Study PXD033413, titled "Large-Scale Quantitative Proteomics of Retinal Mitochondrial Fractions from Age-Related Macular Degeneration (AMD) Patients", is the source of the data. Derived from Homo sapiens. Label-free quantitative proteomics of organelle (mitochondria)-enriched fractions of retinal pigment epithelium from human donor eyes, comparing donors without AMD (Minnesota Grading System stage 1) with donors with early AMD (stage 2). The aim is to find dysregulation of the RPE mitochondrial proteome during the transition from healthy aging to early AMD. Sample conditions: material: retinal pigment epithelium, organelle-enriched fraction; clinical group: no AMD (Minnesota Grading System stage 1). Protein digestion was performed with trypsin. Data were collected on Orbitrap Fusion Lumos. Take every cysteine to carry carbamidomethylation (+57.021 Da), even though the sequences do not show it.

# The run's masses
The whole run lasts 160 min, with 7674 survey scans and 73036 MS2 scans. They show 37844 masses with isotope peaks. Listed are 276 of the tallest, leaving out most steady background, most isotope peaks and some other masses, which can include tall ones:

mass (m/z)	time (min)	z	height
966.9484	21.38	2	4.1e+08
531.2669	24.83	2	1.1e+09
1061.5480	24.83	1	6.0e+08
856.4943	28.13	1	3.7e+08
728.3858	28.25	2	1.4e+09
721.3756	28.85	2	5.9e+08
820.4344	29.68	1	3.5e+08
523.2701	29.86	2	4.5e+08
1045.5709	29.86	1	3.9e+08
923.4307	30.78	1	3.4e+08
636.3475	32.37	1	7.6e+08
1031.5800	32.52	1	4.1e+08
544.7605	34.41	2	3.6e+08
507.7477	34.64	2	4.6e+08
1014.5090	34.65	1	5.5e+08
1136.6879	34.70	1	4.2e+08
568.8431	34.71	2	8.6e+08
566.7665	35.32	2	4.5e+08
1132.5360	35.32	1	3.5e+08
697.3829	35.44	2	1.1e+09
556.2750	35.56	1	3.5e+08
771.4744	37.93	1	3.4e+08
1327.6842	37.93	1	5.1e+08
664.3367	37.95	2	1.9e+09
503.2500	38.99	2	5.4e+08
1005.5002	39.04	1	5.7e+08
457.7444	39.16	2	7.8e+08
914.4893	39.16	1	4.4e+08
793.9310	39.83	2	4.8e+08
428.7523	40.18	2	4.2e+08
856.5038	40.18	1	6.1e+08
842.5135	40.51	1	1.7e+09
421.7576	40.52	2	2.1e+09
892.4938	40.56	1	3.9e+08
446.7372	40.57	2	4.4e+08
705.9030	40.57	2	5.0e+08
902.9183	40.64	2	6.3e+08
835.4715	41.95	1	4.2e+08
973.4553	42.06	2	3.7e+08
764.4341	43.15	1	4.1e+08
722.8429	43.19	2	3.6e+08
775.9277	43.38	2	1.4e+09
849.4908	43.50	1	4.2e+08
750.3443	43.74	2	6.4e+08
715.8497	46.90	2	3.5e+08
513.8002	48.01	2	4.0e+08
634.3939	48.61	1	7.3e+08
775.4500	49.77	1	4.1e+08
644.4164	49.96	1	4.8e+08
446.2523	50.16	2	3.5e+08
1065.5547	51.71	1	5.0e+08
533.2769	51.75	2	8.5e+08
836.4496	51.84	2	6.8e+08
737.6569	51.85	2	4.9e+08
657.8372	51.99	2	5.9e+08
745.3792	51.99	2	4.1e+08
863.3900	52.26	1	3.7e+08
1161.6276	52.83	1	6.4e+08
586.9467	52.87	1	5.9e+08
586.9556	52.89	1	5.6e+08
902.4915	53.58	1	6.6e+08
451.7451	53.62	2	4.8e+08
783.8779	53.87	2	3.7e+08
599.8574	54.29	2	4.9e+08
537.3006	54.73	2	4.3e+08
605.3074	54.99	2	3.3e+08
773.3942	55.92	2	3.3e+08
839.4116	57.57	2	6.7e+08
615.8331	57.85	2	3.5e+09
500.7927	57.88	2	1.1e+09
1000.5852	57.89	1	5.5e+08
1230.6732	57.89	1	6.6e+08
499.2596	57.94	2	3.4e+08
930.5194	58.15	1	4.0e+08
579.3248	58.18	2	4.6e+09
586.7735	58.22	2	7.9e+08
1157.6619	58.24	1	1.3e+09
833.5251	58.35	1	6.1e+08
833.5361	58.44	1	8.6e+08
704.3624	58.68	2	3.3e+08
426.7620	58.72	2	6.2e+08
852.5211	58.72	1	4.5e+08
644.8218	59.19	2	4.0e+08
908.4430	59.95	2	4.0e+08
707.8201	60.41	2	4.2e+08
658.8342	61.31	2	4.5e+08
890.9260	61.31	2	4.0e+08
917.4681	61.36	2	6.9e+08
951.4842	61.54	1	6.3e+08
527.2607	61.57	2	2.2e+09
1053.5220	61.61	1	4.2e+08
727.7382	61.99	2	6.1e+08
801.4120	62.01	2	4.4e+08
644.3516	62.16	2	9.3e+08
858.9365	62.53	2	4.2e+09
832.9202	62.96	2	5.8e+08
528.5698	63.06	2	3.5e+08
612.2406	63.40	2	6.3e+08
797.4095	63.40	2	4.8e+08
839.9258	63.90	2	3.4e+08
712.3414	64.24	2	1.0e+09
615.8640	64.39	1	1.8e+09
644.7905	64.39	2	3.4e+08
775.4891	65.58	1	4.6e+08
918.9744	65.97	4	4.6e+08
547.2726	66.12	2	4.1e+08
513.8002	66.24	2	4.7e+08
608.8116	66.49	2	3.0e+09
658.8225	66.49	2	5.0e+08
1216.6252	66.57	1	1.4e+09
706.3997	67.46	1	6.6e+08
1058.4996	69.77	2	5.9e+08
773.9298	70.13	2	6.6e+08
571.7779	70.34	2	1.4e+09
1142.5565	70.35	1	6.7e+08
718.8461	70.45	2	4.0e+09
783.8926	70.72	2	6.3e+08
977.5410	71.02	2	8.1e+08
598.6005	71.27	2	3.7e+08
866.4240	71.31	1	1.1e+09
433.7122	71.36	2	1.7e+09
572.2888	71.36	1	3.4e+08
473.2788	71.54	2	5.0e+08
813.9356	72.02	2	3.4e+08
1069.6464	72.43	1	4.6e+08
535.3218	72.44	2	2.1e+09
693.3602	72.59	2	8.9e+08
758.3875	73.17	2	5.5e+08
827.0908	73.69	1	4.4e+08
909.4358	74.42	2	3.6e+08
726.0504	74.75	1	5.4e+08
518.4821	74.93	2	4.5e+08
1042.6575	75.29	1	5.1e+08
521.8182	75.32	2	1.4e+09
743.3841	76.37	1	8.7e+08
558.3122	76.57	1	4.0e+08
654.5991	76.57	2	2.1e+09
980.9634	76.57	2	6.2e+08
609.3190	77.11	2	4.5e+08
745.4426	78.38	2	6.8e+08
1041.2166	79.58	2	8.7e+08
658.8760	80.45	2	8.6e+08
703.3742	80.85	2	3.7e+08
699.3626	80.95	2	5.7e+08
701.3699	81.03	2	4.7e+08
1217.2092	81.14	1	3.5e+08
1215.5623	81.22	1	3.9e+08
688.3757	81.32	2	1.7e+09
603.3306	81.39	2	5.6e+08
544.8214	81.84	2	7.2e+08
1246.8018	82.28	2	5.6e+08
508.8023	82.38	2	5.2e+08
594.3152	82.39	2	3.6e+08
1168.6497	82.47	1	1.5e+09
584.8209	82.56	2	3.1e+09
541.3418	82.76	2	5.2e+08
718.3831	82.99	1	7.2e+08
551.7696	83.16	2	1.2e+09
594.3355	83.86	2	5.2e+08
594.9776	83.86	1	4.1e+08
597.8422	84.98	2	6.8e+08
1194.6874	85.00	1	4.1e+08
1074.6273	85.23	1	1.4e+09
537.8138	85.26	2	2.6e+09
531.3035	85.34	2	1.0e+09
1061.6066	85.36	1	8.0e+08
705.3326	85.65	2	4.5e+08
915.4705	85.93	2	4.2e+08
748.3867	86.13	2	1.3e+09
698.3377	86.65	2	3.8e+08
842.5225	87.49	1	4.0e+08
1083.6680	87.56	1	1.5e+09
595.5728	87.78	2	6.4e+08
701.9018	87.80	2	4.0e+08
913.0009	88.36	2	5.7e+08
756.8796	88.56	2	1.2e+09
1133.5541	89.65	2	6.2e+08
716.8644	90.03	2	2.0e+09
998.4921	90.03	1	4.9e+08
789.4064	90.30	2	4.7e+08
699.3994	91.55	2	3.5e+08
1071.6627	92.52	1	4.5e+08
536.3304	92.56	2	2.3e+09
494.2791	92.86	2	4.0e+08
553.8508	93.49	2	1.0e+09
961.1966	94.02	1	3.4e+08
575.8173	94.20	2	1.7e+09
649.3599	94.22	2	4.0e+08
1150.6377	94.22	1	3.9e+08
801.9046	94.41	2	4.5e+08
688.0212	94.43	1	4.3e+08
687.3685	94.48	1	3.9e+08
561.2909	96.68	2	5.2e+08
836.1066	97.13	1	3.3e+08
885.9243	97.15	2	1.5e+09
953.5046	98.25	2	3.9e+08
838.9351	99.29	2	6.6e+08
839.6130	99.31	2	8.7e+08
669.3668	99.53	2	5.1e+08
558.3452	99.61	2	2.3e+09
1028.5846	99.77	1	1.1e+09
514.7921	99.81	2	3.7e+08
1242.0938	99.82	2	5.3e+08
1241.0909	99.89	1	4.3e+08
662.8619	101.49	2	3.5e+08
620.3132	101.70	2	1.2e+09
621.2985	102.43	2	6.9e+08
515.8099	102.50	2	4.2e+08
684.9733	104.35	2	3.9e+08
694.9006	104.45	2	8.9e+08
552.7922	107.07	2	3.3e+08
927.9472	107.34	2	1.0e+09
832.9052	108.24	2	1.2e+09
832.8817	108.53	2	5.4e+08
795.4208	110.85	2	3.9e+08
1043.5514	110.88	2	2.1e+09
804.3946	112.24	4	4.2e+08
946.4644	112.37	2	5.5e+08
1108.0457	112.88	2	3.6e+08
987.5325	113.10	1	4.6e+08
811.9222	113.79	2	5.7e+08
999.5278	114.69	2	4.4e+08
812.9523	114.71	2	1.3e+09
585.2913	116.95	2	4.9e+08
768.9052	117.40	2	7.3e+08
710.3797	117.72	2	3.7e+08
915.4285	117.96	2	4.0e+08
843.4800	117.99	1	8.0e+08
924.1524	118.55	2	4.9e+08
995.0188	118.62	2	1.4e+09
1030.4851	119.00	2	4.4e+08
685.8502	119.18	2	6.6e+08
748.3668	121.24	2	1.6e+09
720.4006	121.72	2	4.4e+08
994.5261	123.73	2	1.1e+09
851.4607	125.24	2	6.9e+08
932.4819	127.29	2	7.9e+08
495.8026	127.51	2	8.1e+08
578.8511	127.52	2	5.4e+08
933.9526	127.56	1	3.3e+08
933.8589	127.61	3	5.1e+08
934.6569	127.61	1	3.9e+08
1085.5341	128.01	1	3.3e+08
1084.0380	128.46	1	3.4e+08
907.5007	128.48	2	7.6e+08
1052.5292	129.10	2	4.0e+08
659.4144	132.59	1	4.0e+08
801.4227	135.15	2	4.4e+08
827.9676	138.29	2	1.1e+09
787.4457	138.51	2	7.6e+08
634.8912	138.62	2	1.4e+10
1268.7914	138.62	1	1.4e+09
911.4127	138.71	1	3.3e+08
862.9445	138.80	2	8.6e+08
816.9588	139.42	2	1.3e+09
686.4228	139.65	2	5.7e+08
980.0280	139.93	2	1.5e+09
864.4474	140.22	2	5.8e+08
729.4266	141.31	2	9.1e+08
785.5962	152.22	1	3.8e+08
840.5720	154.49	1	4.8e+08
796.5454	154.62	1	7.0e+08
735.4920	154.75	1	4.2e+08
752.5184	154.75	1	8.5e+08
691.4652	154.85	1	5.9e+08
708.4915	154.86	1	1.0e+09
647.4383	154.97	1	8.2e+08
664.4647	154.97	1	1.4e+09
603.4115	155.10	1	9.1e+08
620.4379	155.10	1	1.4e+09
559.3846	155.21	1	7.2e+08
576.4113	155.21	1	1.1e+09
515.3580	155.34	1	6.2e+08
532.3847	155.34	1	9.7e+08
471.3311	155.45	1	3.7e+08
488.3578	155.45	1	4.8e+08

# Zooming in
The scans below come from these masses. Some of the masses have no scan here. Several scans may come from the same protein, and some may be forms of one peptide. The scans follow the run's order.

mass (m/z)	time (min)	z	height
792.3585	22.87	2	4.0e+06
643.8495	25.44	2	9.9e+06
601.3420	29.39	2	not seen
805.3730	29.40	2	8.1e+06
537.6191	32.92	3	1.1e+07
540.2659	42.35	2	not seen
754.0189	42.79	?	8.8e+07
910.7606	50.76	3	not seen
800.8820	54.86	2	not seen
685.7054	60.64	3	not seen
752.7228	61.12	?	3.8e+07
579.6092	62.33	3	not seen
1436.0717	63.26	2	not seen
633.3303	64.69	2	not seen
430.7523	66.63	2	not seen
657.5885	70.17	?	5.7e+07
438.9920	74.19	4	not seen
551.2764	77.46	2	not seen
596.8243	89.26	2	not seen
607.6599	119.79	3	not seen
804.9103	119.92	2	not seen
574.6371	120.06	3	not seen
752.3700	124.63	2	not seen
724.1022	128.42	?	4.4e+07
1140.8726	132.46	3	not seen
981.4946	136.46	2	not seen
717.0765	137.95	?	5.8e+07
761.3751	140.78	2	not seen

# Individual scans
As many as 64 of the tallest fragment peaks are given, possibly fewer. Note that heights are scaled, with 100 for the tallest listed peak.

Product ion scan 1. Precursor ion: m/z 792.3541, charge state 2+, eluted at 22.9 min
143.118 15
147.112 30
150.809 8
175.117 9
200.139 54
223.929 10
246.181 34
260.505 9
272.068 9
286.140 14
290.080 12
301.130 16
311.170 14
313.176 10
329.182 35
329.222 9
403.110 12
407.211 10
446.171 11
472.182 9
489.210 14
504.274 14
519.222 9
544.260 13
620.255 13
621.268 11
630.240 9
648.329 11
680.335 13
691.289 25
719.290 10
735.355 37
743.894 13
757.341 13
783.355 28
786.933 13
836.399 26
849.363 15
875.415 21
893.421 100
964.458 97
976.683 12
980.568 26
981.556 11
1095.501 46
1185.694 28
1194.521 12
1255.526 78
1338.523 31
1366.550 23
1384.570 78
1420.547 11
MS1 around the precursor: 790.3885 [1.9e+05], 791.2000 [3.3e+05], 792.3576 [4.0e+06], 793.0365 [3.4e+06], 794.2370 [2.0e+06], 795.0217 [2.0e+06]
Ions assigned: 147.11 = y1 | 200.14 = b2 | 246.18 = y2 | 272.07 = int EC-H2O | 290.08 = int EC | 311.17 = b3-H2O | 329.18 = b3 | 472.18 = b4-NH3 | 489.21 = b4 | 504.27 = y4 | 620.26 = b5 | 648.33 = y6 | 691.29 = b6 | 719.29 = b14^2+ | 735.36 = y7 | 783.36 = precursor-H2O^2+ | 836.40 = y8 | 849.36 = b8 | 875.42 = y9-H2O | 893.42 = y9 | 964.46 = y10 | 1095.50 = y11 | 1255.53 = y12 | 1338.52 = b13 | 1366.55 = y13-H2O | 1384.57 = y13 | 1420.55 = b14-NH3
Assignment: AKECMAGTSGSEEVK
Estimated confidence: 99%
Other possibilities: nothing close

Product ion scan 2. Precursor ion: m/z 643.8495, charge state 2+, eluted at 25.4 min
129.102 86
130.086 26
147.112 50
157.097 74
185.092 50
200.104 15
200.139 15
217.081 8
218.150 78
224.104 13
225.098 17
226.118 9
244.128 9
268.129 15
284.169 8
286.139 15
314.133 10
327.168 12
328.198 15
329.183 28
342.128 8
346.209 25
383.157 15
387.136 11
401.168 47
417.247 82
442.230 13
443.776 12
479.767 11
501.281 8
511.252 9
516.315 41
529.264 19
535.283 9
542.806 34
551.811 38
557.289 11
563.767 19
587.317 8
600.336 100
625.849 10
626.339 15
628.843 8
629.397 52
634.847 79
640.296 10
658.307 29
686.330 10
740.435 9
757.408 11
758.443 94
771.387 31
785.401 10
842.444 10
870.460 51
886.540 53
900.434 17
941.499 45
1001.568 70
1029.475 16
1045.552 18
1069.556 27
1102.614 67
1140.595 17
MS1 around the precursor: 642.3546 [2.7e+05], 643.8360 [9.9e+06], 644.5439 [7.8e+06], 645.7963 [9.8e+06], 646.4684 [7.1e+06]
Ions assigned: 129.10 = y1-H2O | 130.09 = y1-NH3 | 147.11 = y1 | 157.10 = a2 | 185.09 = b2 | 200.10 = int AQ | 200.14 = y2-H2O | 217.08 = int TD | 218.15 = y2 | 244.13 = int DK | 268.13 = b3-H2O | 286.14 = b3 | 314.13 = int PTD | 328.20 = y3-H2O | 329.18 = y3-NH3 | 346.21 = y3 | 383.16 = b4-H2O | 401.17 = b4 | 417.25 = y4 | 442.23 = int PTDK | 443.78 = y8^2+ | 501.28 = y9^2+ | 511.25 = b5-H2O | 516.32 = y5 | 529.26 = b5 | 535.28 = b10^2+ | 542.81 = y10-H2O^2+ | 551.81 = y10^2+ | 600.34 = y11^2+ | 629.40 = y6 | 634.85 = precursor-H2O^2+ | 640.30 = b6-H2O | 658.31 = b6 | 740.44 = y7-H2O | 758.44 = y7 | 771.39 = b7 | 870.46 = b8 | 886.54 = y8 | 941.50 = b9 | 1001.57 = y9 | 1069.56 = b10 | 1102.61 = y10 | 1140.60 = b11
Assignment: SPTDKELVAQAK
Estimated confidence: 99%
Other possibilities: nothing close

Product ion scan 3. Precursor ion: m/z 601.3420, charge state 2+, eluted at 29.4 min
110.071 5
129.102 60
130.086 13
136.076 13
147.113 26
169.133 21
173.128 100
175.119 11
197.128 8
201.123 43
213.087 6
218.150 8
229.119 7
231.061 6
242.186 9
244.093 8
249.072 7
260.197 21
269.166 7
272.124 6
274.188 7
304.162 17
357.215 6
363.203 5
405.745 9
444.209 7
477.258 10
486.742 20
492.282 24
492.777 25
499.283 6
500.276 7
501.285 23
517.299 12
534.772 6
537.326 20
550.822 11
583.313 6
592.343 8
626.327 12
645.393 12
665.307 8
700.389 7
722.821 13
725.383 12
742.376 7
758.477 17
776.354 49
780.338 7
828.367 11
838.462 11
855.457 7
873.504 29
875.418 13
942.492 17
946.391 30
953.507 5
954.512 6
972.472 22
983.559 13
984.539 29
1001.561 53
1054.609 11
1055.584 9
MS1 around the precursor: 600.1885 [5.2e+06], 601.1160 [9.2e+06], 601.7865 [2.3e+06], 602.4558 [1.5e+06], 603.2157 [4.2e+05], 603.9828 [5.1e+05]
Ions assigned: 129.10 = y1-H2O | 130.09 = y1-NH3 | 147.11 = y1 | 173.13 = a2 | 201.12 = b2 | 229.12 = int DL | 242.19 = y2-H2O | 244.09 = int QD | 260.20 = y2 | 357.22 = int DLK | 444.21 = b4 | 492.28 = y8-H2O^2+ | 492.78 = y8-NH3^2+ | 499.28 = y4-H2O | 500.28 = y4-NH3 | 501.29 = y8^2+ | 517.30 = y4 | 550.82 = y9^2+ | 592.34 = precursor-H2O^2+ | 645.39 = y5 | 758.48 = y6 | 873.50 = y7 | 942.49 = b8 | 983.56 = y8-H2O | 984.54 = y8-NH3 | 1001.56 = y8
Assignment: TVQDLKQEIK
Estimated confidence: 99%
Other possibilities: nothing close

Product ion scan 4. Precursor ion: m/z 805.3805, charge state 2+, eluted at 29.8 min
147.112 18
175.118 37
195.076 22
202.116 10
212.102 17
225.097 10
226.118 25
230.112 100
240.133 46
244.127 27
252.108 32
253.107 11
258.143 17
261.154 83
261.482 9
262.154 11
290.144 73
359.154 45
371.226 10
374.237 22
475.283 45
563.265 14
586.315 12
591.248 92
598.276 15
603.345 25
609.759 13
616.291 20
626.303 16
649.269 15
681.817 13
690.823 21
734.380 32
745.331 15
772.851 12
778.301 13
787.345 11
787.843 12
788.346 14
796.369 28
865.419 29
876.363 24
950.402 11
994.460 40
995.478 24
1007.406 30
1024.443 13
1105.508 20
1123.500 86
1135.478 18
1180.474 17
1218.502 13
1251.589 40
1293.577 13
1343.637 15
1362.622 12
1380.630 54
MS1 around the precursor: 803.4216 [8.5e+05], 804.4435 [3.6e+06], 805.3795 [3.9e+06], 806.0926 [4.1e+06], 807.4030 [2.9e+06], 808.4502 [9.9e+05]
Ions assigned: 147.11 = y1 | 202.12 = a2 | 212.10 = b2-H2O | 230.11 = b2 | 240.13 = int EK-H2O | 244.13 = y2-NH3 | 258.14 = int EK | 261.15 = y2 | 359.15 = b3 | 374.24 = y3 | 475.28 = y4 | 586.32 = y5-NH3 | 598.28 = b5-H2O | 603.35 = y5 | 609.76 = b10-H2O^2+ | 616.29 = b5 | 626.30 = y10^2+ | 681.82 = y11-H2O^2+ | 690.82 = y11^2+ | 734.38 = y6 | 745.33 = b6 | 796.37 = precursor-H2O^2+ | 865.42 = y7 | 876.36 = b7 | 994.46 = y8 | 1007.41 = b8 | 1123.50 = y9 | 1135.48 = b9 | 1218.50 = b10-H2O | 1251.59 = y10 | 1362.62 = y11-H2O | 1380.63 = y11
Assignment: TQEKEEMMQTLNK
Estimated confidence: 99%
Other possibilities: nothing close

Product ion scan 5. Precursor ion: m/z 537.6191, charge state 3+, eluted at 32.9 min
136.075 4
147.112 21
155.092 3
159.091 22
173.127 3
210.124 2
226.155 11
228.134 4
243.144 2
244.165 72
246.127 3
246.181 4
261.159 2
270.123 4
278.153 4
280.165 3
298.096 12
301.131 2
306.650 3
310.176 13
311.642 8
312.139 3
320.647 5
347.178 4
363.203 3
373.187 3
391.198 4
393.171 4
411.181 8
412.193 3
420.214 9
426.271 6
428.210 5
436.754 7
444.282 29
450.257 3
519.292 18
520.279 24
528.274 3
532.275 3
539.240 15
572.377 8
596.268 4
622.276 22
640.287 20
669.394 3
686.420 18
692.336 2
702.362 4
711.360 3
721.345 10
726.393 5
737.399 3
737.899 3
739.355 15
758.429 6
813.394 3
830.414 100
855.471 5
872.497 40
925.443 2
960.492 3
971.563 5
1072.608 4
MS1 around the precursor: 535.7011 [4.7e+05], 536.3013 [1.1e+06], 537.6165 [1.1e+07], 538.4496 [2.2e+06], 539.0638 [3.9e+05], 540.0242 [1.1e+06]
Ions assigned: 147.11 = y1 | 159.09 = imm W | 226.16 = int KP | 243.14 = int NK | 246.18 = y2 | 270.12 = b4^2+ | 298.10 = b2 | 301.13 = int WN | 311.64 = b5-H2O^2+ | 320.65 = b5^2+ | 393.17 = b3-H2O | 411.18 = b3 | 426.27 = y4-H2O | 436.75 = y7^2+ | 444.28 = y4 | 539.24 = b4 | 572.38 = y5 | 622.28 = b5-H2O | 640.29 = b5 | 669.39 = y6-NH3 | 686.42 = y6 | 711.36 = a6 | 721.35 = b6-H2O | 737.40 = y12^2+ | 737.90 = y12^2+ M+1 | 739.36 = b6 | 855.47 = y7-NH3 | 872.50 = y7 | 925.44 = b7 | 971.56 = y8 | 1072.61 = y9
Assignment: HCLQTVWNKPTVK
Estimated confidence: 99%
Other possibilities: nothing close

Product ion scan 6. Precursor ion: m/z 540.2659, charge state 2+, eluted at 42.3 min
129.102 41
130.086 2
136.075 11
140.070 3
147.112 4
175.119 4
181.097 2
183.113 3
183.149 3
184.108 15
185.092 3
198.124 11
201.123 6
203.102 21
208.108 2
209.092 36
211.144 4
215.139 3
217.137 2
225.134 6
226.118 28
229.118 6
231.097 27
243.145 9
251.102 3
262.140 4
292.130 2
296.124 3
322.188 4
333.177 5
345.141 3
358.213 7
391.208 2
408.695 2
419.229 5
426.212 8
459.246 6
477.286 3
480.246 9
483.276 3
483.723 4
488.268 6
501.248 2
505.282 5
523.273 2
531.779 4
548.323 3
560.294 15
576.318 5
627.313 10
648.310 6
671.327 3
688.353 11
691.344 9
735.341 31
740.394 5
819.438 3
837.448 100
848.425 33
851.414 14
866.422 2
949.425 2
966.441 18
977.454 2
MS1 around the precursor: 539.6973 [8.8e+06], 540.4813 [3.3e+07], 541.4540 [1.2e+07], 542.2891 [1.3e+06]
Ions assigned: 136.08 = imm Y | 175.12 = y1 | 201.12 = a2 | 229.12 = b2 | 322.19 = y2 | 426.21 = y6^2+ | 459.25 = y3 | 483.72 = y7^2+ | 560.29 = y4 | 671.33 = y5-NH3 | 688.35 = y5 | 851.41 = y6 | 966.44 = y7
Assignment: IDYQTHFR
Estimated confidence: 99%
Other possibilities: nothing close

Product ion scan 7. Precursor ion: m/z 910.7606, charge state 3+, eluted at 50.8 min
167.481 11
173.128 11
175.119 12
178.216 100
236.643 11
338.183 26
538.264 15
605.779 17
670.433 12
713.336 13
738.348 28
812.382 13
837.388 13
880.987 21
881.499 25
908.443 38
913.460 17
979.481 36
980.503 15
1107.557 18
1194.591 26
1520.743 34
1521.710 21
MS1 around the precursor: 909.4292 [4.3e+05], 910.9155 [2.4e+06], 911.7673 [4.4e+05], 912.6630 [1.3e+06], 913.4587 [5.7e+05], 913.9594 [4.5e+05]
Ions assigned: 173.13 = a2 | 175.12 = y1 | 338.18 = b3 | 538.26 = y4 | 605.78 = b10^2+ | 738.35 = y6 | 812.38 = b14^2+ | 908.44 = y8 | 913.46 = b8 | 979.48 = y9 | 1107.56 = y10 | 1194.59 = y11 | 1520.74 = y14
Assignment: TVHQNSVFHCPTQSQAAVAESFER
Estimated confidence: 90%
Other possibilities: nothing close

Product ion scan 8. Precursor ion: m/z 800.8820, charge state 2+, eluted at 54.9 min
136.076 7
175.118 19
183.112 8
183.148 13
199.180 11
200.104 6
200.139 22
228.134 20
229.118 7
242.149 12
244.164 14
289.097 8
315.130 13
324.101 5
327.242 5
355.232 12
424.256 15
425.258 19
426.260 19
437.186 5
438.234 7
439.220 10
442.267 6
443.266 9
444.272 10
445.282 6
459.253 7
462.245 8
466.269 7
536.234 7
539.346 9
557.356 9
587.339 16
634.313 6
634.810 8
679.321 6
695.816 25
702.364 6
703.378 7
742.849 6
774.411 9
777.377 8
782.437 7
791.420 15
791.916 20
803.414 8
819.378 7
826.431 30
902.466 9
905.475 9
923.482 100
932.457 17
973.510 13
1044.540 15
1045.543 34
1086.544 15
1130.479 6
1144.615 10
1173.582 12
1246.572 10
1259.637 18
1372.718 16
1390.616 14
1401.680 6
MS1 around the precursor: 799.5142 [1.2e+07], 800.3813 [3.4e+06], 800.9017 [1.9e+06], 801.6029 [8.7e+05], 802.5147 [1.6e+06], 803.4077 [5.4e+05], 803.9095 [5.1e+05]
Ions assigned: 183.15 = a2 | 634.31 = b6-NH3 | 695.82 = y11^2+ | 819.38 = y6 | 1390.62 = y11
Assignment: PLPSQQMFEHMQK
Estimated confidence: 30%
Other possibilities: nothing close

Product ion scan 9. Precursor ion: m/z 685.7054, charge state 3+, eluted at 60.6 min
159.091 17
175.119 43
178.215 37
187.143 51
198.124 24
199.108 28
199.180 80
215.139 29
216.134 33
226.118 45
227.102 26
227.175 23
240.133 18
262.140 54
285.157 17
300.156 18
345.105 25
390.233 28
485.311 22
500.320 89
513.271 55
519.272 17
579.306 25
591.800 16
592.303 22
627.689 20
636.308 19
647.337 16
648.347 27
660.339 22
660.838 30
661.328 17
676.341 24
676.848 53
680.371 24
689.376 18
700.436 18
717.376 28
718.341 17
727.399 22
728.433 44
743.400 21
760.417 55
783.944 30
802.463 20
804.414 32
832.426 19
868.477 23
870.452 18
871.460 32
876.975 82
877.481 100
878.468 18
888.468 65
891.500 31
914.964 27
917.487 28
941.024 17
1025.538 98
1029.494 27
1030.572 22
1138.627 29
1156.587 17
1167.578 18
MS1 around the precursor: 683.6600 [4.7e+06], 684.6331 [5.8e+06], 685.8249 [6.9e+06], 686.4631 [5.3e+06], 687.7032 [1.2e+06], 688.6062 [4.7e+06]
Ions assigned: 262.14 = y2 | 285.16 = b3-H2O | 300.16 = int GEL | 390.23 = y3 | 513.27 = y8^2+ | 519.27 = y4 | 627.69 = y16^3+ | 647.34 = y5 | 648.35 = b12^2+ | 727.40 = y12^2+ | 743.40 = y6-NH3 | 760.42 = y6 | 783.94 = y13^2+ | 804.41 = b8 | 868.48 = y15-NH3^2+ | 870.45 = y7-H2O | 871.46 = y7-NH3 | 876.98 = y15^2+ | 877.48 = y15^2+ M+1 | 888.47 = y7 | 917.49 = b9 | 941.02 = y16^2+ | 1025.54 = y8 | 1030.57 = b10 | 1138.63 = y9
Assignment: SSKGELTTLIHQLQEKDK
Estimated confidence: 99%
Other possibilities: nothing close

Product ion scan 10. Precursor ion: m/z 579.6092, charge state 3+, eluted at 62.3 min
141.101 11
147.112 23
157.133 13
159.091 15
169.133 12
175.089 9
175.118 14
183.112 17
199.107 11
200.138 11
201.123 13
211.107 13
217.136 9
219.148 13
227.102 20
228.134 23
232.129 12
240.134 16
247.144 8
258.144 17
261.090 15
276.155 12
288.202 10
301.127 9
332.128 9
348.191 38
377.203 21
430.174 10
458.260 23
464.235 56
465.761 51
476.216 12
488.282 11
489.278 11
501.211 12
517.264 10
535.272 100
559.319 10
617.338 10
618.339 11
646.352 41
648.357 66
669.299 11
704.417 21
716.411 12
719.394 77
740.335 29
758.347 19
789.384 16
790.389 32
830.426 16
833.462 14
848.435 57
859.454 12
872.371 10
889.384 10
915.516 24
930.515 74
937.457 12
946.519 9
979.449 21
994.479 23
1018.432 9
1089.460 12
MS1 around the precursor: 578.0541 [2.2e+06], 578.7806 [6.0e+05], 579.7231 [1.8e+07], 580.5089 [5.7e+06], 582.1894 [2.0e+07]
Ions assigned: 147.11 = y1 | 159.09 = imm W | 240.13 = b2-H2O | 258.14 = b2 | 261.09 = int ME | 276.16 = y2 | 301.13 = int NW | 332.13 = int EAM | 377.20 = y3 | 430.17 = int NWE | 464.24 = y4 | 501.21 = b8-NH3^2+ | 517.26 = y5-H2O | 535.27 = y5 | 648.36 = y6 | 669.30 = b5-H2O | 719.39 = y7 | 740.34 = y13^2+ | 758.35 = b6 | 830.43 = y8-H2O | 848.44 = y8 | 889.38 = b7 | 1018.43 = b8 | 1089.46 = b9
Assignment: EKNWEAMEALASTEK
Estimated confidence: 99%
Other possibilities: nothing close

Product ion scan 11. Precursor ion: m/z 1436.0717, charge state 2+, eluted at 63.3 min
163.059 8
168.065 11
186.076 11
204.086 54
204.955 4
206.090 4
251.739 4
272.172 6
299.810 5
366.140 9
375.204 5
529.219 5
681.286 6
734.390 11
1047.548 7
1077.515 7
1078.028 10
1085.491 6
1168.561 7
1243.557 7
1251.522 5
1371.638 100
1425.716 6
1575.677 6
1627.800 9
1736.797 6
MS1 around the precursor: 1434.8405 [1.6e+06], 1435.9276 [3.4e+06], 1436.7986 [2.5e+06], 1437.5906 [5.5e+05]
Ions assigned: 168.07 = oxonium HexNAc-2H2O | 186.08 = oxonium HexNAc-H2O | 204.09 = oxonium HexNAc | 366.14 = oxonium HexHexNAc | 375.20 = b3 | 681.29 = y5 | 1168.56 = Y0 | 1371.64 = Y1 | 1736.80 = Y3
Assignment: NFIIN[Glycan:HexNAc2Hex8]MTCR
Estimated confidence: 90%
Other possibilities: nothing close

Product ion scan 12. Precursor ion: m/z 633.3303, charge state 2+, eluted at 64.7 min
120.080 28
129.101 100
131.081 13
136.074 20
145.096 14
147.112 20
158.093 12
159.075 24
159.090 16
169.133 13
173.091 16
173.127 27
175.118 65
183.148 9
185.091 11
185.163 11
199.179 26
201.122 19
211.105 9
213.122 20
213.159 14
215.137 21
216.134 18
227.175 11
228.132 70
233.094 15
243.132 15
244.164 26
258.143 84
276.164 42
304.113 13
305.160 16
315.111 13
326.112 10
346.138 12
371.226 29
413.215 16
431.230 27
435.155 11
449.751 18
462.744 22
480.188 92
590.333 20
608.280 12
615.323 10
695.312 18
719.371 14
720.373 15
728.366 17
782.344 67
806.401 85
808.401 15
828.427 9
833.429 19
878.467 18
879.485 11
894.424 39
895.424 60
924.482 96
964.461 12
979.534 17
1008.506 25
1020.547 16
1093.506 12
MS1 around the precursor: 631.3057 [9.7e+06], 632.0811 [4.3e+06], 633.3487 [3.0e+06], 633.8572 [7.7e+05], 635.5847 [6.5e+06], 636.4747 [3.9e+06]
Ions assigned: 120.08 = imm F | 131.08 = a2 | 159.08 = b2 | 258.14 = b3 | 315.11 = int PGC | 326.11 = y2 | 371.23 = b4 | 480.19 = y4 | 608.28 = y5 | 695.31 = y6 | 782.34 = y7 | 895.42 = y8 | 1008.51 = y9
Assignment: SAVLISSKPGCF
Estimated confidence: 99%
Other possibilities: nothing close

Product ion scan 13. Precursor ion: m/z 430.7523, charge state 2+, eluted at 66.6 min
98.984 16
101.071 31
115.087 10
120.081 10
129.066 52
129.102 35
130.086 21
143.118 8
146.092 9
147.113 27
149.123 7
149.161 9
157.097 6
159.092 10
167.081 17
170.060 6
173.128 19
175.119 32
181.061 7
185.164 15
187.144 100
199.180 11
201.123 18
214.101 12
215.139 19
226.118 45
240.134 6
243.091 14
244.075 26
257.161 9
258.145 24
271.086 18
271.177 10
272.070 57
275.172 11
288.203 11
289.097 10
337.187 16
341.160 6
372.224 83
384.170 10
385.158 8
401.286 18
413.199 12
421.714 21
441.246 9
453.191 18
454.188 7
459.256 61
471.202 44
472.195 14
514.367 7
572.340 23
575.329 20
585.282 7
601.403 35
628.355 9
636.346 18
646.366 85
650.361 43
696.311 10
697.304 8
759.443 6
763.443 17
Ions assigned: 159.09 = imm W | 175.12 = y1 | 187.14 = a2 | 215.14 = b2 | 271.18 = y2-NH3 | 288.20 = y2 | 575.33 = y4 | 628.36 = y5-H2O | 646.37 = y5 | 759.44 = y6
Assignment: TLATWLR
Estimated confidence: 95%
Other possibilities: nothing close

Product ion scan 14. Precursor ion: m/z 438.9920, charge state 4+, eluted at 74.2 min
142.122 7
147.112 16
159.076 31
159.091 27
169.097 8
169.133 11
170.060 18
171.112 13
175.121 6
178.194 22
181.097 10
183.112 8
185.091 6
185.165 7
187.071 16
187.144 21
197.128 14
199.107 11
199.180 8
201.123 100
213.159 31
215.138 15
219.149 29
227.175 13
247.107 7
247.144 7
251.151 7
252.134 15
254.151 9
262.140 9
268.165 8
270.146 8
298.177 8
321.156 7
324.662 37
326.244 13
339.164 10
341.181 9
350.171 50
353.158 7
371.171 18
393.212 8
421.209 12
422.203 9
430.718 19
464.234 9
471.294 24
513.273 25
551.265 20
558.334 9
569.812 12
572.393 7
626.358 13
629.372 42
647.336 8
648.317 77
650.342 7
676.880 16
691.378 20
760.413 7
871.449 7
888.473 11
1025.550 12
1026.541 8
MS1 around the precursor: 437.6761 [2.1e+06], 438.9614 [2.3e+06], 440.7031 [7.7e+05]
Compared with scan 9, this peptide measures about 302.16 Da lighter. The peaks in common include that scan's y2, y5, y6, y7, y8 and y8^2+.
Ions assigned: 147.11 = y1 | 159.08 = a2 | 187.07 = b2 | 262.14 = y2 | 513.27 = y8^2+ | 569.81 = y9^2+ | 626.36 = y10^2+ | 647.34 = y5 | 676.88 = y11^2+ | 760.41 = y6 | 871.45 = y7-NH3 | 888.47 = y7 | 1025.55 = y8
Assignment: GELTTLIHQLQEKDK
Estimated confidence: 99%
Other possibilities: nothing close

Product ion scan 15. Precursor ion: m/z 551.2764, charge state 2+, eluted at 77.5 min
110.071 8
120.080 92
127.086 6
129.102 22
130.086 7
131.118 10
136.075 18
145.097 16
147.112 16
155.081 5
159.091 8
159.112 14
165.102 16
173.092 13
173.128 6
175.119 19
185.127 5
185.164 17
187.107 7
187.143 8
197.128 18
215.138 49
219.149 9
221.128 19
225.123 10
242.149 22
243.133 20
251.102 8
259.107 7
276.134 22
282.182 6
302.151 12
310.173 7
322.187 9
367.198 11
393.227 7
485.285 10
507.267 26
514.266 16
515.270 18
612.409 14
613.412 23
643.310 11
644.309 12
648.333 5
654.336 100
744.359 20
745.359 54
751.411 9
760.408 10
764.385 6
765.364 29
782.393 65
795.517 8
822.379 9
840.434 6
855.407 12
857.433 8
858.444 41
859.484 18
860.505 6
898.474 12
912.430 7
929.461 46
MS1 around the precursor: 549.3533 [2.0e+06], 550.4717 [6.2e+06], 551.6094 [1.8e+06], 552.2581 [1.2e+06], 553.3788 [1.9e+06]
Ions assigned: 120.08 = imm F | 145.10 = a2 | 155.08 = b2-H2O | 173.09 = b2 | 175.12 = y1 | 302.15 = b3-H2O | 322.19 = y2 | 393.23 = y3 | 507.27 = y4 | 654.34 = y5 | 765.36 = y6-NH3 | 782.39 = y6 | 912.43 = y7-NH3 | 929.46 = y7
Assignment: ATFQFNAFR
Estimated confidence: 99%
Other possibilities: nothing close
Another precursor seems to contribute: ELLTEFGYK [z=2] - 147.11 = y1 | 243.13 = b2 | 310.17 = y2 | 367.20 = y3 | 514.27 = y4 | 643.31 = y5 | 744.36 = y6 | 857.43 = y7

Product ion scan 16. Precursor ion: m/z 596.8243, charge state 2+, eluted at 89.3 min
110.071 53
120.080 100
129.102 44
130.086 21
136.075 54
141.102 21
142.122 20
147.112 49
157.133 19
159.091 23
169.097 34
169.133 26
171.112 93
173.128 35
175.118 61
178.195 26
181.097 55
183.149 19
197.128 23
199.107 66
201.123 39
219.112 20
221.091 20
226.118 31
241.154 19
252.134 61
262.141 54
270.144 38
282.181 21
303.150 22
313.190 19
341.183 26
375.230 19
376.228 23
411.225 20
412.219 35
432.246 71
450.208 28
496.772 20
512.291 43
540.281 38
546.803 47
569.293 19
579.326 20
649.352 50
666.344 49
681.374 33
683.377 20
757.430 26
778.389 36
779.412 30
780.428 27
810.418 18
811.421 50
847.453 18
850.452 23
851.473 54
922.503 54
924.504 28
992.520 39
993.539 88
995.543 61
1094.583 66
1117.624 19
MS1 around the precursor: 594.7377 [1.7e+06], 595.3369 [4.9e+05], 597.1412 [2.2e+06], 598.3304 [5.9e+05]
Ions assigned: 110.07 = imm H | 173.13 = a2 | 175.12 = y1 | 201.12 = b2 | 341.18 = b6^2+ | 375.23 = y3 | 496.77 = y8^2+ | 512.29 = y4 | 540.28 = y9^2+ | 649.35 = y5 | 778.39 = y6 | 992.52 = y8
Assignment: LSTLEHHLSR
Estimated confidence: 99%
Other possibilities: nothing close

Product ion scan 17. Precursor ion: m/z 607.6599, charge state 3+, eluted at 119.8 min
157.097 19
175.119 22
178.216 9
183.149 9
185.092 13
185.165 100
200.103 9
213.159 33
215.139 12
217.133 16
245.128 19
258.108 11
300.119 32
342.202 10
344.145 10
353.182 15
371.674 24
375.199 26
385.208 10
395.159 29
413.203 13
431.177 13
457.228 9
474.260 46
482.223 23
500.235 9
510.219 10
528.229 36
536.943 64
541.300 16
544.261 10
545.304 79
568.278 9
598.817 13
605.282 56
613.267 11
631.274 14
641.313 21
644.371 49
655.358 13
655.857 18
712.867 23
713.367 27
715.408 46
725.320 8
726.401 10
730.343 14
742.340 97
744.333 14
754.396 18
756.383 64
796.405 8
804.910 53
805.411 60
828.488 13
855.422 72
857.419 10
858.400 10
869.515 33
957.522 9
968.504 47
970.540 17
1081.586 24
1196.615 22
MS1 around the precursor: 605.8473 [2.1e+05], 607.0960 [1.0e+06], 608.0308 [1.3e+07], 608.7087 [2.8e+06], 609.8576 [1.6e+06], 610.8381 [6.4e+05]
Ions assigned: 157.10 = int PS-CO | 175.12 = y1 | 185.09 = int PS | 185.17 = a2 | 213.16 = b2 | 300.12 = int PSD | 342.20 = int LDL | 344.15 = int DLD | 371.67 = y6^2+ | 413.20 = int LPSD | 431.18 = int SDLD | 457.23 = int DLDL | 528.23 = int PSDLD | 536.94 = y14^3+ | 541.30 = y9^2+ | 598.82 = y10^2+ | 605.28 = y5 | 641.31 = int PSDLDL | 655.36 = y11^2+ | 655.86 = y11^2+ M+1 | 712.87 = y12^2+ | 713.37 = y12^2+ M+1 | 725.32 = y6-NH3 | 742.34 = y6 | 756.38 = y13^2+ | 796.41 = y14-NH3^2+ | 804.91 = y14^2+ | 805.41 = y14^2+ M+1 | 855.42 = y7 | 968.50 = y8 | 1081.59 = y9 | 1196.62 = y10
Assignment: VLPSDLDLLLHMNNAR
Estimated confidence: 99%
Other possibilities: nothing close

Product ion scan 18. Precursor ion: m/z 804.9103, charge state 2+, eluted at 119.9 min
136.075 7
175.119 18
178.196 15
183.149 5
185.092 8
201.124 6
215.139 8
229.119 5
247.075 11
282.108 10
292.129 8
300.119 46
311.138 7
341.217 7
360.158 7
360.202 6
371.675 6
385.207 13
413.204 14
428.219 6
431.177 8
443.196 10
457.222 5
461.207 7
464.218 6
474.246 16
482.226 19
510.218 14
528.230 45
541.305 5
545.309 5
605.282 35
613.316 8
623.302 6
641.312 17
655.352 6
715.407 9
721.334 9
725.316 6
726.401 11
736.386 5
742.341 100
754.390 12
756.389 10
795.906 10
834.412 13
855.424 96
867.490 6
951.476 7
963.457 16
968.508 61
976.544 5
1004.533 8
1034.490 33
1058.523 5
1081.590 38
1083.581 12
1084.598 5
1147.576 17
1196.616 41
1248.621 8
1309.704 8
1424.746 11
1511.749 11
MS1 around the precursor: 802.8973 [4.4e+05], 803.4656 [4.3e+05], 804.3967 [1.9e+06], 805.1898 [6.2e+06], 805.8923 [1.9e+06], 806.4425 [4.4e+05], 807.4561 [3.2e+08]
Against scan 17, the neutral mass is about 212.15 Da lighter. The peaks in common include scan 17's y6, y7, y8, y9, y9^2+, y10, y11^2+ and y13^2+.
Ions assigned: 175.12 = y1 | 185.09 = b2 | 201.12 = int DL-CO | 229.12 = int DL | 282.11 = b3-H2O | 300.12 = b3 | 360.20 = y3 | 385.21 = a4 | 413.20 = b4 | 428.22 = y7^2+ | 431.18 = int SDLD | 457.22 = y4-NH3 | 474.25 = y4 | 510.22 = b5-H2O | 528.23 = b5 | 541.31 = y9^2+ | 605.28 = y5 | 613.32 = a6 | 623.30 = b6-H2O | 641.31 = b6 | 655.35 = y11^2+ | 725.32 = y6-NH3 | 726.40 = a7 | 736.39 = b7-H2O | 742.34 = y6 | 754.39 = b7 | 756.39 = y13^2+ | 795.91 = precursor-H2O^2+ | 855.42 = y7 | 867.49 = b8 | 951.48 = y8-NH3 | 968.51 = y8 | 976.54 = a9 | 1004.53 = b9 | 1081.59 = y9 | 1196.62 = y10 | 1309.70 = y11 | 1424.75 = y12 | 1511.75 = y13
Assignment: PSDLDLLLHMNNAR
Estimated confidence: 99%
Other possibilities: nothing close

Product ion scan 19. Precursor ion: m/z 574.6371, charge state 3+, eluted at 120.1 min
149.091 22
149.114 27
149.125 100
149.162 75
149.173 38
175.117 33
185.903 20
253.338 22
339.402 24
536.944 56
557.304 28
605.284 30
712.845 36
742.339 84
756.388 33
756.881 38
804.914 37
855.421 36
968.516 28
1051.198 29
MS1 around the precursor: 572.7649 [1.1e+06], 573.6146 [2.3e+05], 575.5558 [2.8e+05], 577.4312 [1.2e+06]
Relative to scan 17, the neutral mass is about 99.07 Da lighter. The peaks in common include scan 17's y1, y5, y6, y7, y8, y13^2+, y14^2+ and y14^3+.
Ions assigned: 175.12 = y1 | 536.94 = y14^3+ | 605.28 = y5 | 742.34 = y6 | 756.39 = y13^2+ | 804.91 = y14^2+ | 855.42 = y7 | 968.52 = y8
Assignment: LPSDLDLLLHMNNAR
Estimated confidence: 99%
Other possibilities: nothing close

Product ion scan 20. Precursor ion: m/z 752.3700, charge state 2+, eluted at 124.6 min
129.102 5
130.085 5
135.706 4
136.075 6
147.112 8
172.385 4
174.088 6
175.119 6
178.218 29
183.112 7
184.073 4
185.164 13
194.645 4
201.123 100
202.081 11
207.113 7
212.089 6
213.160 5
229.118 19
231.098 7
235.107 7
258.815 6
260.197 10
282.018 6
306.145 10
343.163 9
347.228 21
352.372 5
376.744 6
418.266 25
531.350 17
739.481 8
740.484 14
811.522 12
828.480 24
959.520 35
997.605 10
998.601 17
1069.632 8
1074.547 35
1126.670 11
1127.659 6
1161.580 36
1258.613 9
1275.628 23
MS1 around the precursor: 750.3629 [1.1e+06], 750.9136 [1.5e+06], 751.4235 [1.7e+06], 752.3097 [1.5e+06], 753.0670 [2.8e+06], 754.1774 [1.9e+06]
Ions assigned: 129.10 = y1-H2O | 130.09 = y1-NH3 | 147.11 = y1 | 174.09 = int NS-CO | 184.07 = int NS-H2O | 201.12 = a2 | 202.08 = int NS | 229.12 = b2 | 260.20 = y2 | 343.16 = b3 | 347.23 = y3 | 418.27 = y4 | 531.35 = y5 | 828.48 = y8 | 959.52 = y9 | 1074.55 = y10 | 1161.58 = y11 | 1275.63 = y12
Assignment: DLNSDMD[Dehydrated]SILASLK
Estimated confidence: 65%
Other possibilities: DLNSDMDS[Dehydrated]ILASLK, 20%
The fragments leave the site open.

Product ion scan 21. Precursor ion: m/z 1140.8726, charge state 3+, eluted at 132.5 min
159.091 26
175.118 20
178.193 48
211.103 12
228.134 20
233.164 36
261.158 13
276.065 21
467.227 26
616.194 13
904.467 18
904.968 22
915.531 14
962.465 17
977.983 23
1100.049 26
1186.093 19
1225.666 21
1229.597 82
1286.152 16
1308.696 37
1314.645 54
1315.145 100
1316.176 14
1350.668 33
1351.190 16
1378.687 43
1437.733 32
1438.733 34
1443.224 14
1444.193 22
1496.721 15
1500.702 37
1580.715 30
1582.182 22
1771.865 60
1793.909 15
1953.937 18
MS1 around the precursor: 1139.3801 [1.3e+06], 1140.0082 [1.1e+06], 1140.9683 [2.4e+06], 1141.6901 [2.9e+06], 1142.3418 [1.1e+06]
Ions assigned: 175.12 = y1 | 233.16 = a2 | 261.16 = b2 | 276.07 = int CD | 904.47 = y15^2+ | 904.97 = y15^2+ M+1 | 1100.05 = y18^2+ | 1186.09 = y20^2+ | 1229.60 = y21^2+ | 1286.15 = y22^2+ | 1308.70 = y11 | 1314.65 = y23^2+ | 1315.15 = y23^2+ M+1 | 1378.69 = y25^2+ | 1437.73 = y12 | 1438.73 = y12 M+1 | 1443.22 = y26^2+ | 1500.70 = y27^2+ | 1580.72 = y28^2+
Assignment: FLCDEGAGISGDYIDRVDEPLSCSYVLTIR
Estimated confidence: 90%
Other possibilities: nothing close

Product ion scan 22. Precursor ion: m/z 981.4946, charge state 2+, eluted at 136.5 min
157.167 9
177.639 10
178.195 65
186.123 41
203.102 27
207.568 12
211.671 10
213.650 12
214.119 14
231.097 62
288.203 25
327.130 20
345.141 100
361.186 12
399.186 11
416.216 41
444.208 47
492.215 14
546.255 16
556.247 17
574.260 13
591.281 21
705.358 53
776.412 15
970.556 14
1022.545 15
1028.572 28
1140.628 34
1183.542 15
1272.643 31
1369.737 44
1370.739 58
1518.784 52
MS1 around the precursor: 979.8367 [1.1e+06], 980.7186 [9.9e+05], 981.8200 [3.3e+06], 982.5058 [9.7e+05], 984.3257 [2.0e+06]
Ions assigned: 186.12 = int NV-CO | 203.10 = a2 | 214.12 = int NV | 231.10 = b2 | 327.13 = b3-H2O | 345.14 = b3 | 361.19 = int NVF | 416.22 = a4 | 444.21 = b4 | 591.28 = b5 | 705.36 = y6 | 1028.57 = y9 | 1272.64 = y11 | 1518.78 = y13
Assignment: TENVFVDEPLIHATTYI
Estimated confidence: 90%
Other possibilities: nothing close

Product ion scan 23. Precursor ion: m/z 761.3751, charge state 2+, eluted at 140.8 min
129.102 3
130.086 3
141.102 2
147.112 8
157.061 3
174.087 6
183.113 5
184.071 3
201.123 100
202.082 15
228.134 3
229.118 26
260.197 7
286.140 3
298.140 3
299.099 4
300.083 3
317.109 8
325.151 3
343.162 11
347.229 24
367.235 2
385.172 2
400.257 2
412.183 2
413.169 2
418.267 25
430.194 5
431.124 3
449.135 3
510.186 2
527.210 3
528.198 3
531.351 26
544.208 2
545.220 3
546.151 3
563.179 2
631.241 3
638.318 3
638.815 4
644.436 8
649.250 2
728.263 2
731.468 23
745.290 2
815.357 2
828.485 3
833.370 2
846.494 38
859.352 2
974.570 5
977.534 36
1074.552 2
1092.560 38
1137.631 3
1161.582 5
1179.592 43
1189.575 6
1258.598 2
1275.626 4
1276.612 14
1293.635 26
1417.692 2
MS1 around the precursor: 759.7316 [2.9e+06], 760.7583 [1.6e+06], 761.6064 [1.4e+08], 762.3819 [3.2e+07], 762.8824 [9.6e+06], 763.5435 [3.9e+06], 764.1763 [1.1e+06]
Ions assigned: 129.10 = y1-H2O | 130.09 = y1-NH3 | 147.11 = y1 | 174.09 = int NS-CO | 184.07 = int NS-H2O | 201.12 = a2 | 202.08 = int NS | 228.13 = int LN | 229.12 = b2 | 260.20 = y2 | 299.10 = int NSD-H2O | 317.11 = int NSD | 325.15 = b3-H2O | 343.16 = b3 | 347.23 = y3 | 400.26 = y4-H2O | 412.18 = b4-H2O | 413.17 = b4-NH3 | 418.27 = y4 | 430.19 = b4 | 449.14 = int SDMD | 527.21 = b5-H2O | 528.20 = b5-NH3 | 531.35 = y5 | 545.22 = b5 | 638.32 = y12-H2O^2+ | 638.82 = y12-H2O^2+ M+1 | 644.44 = y6 | 731.47 = y7 | 828.49 = y8-H2O | 846.49 = y8 | 977.53 = y9 | 1074.55 = y10-H2O | 1092.56 = y10 | 1161.58 = y11-H2O | 1179.59 = y11 | 1275.63 = y12-H2O | 1276.61 = y12-NH3 | 1293.64 = y12
Assignment: DLNSDMDSILASLK
Estimated confidence: 99%
Other possibilities: nothing close

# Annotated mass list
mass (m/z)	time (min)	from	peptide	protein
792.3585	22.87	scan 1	AKECMAGTSGSEEVK	KTN1
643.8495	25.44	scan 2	SPTDKELVAQAK	BOK
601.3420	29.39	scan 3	TVQDLKQEIK	KTN1
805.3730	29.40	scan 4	TQEKEEMMQTLNK	DAAM1
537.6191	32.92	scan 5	HCLQTVWNKPTVK	PSAP
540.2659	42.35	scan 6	IDYQTHFR	TMED7 (or a close relative)
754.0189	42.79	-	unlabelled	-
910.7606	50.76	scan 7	TVHQNSVFHCPTQSQAAVAESFER	KYAT1
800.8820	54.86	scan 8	PLPSQQMFEHMQK (only a guess)	TMX3, if the peptide is right
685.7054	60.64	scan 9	SSKGELTTLIHQLQEKDK	KTN1
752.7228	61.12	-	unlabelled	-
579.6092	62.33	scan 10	EKNWEAMEALASTEK	KTN1
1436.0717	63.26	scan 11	NFIIN[Glycan:HexNAc2Hex8]MTCR	TM2D3
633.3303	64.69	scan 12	SAVLISSKPGCF	HADHA
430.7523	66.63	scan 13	TLATWLR	BOK
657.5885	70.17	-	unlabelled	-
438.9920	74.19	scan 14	GELTTLIHQLQEKDK	KTN1
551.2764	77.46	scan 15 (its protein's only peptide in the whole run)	ATFQFNAFR	TECTB (rests on one peptide)
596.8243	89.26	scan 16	LSTLEHHLSR	NCLN
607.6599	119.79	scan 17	VLPSDLDLLLHMNNAR	THEM6
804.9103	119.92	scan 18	PSDLDLLLHMNNAR	THEM6
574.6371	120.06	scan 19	LPSDLDLLLHMNNAR	THEM6
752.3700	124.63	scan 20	DLNSDMD[Dehydrated]SILASLK (site uncertain)	HADHA
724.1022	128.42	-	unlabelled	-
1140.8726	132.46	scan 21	FLCDEGAGISGDYIDRVDEPLSCSYVLTIR	OS9
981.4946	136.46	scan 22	TENVFVDEPLIHATTYI	KTN1
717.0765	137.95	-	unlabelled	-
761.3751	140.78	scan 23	DLNSDMDSILASLK	HADHA

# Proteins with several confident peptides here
- Scans 1, 3, 9, 10, 14 and 22: 6 peptides of Kinectin (KTN1, Q86UP2). These scans cover residues 218-234, 322-339, 830-839, 1034-1048 and 1102-1116 of its 1357 residues.
- Scans 2 and 13: 2 peptides of Bcl-2-related ovarian killer protein (BOK, Q9UMX3). These scans cover residues 21-32 and 160-166 of its 212 residues.
- Scans 12, 20 and 23: 2 peptides of Trifunctional enzyme subunit alpha, mitochondrial (HADHA, P40939). These scans cover residues 87-98 and 647-660 of its 763 residues.
- Scans 17, 18 and 19: 3 peptides of Protein THEM6 (THEM6, Q8WUY1). These scans cover residues 54-69 of its 208 residues.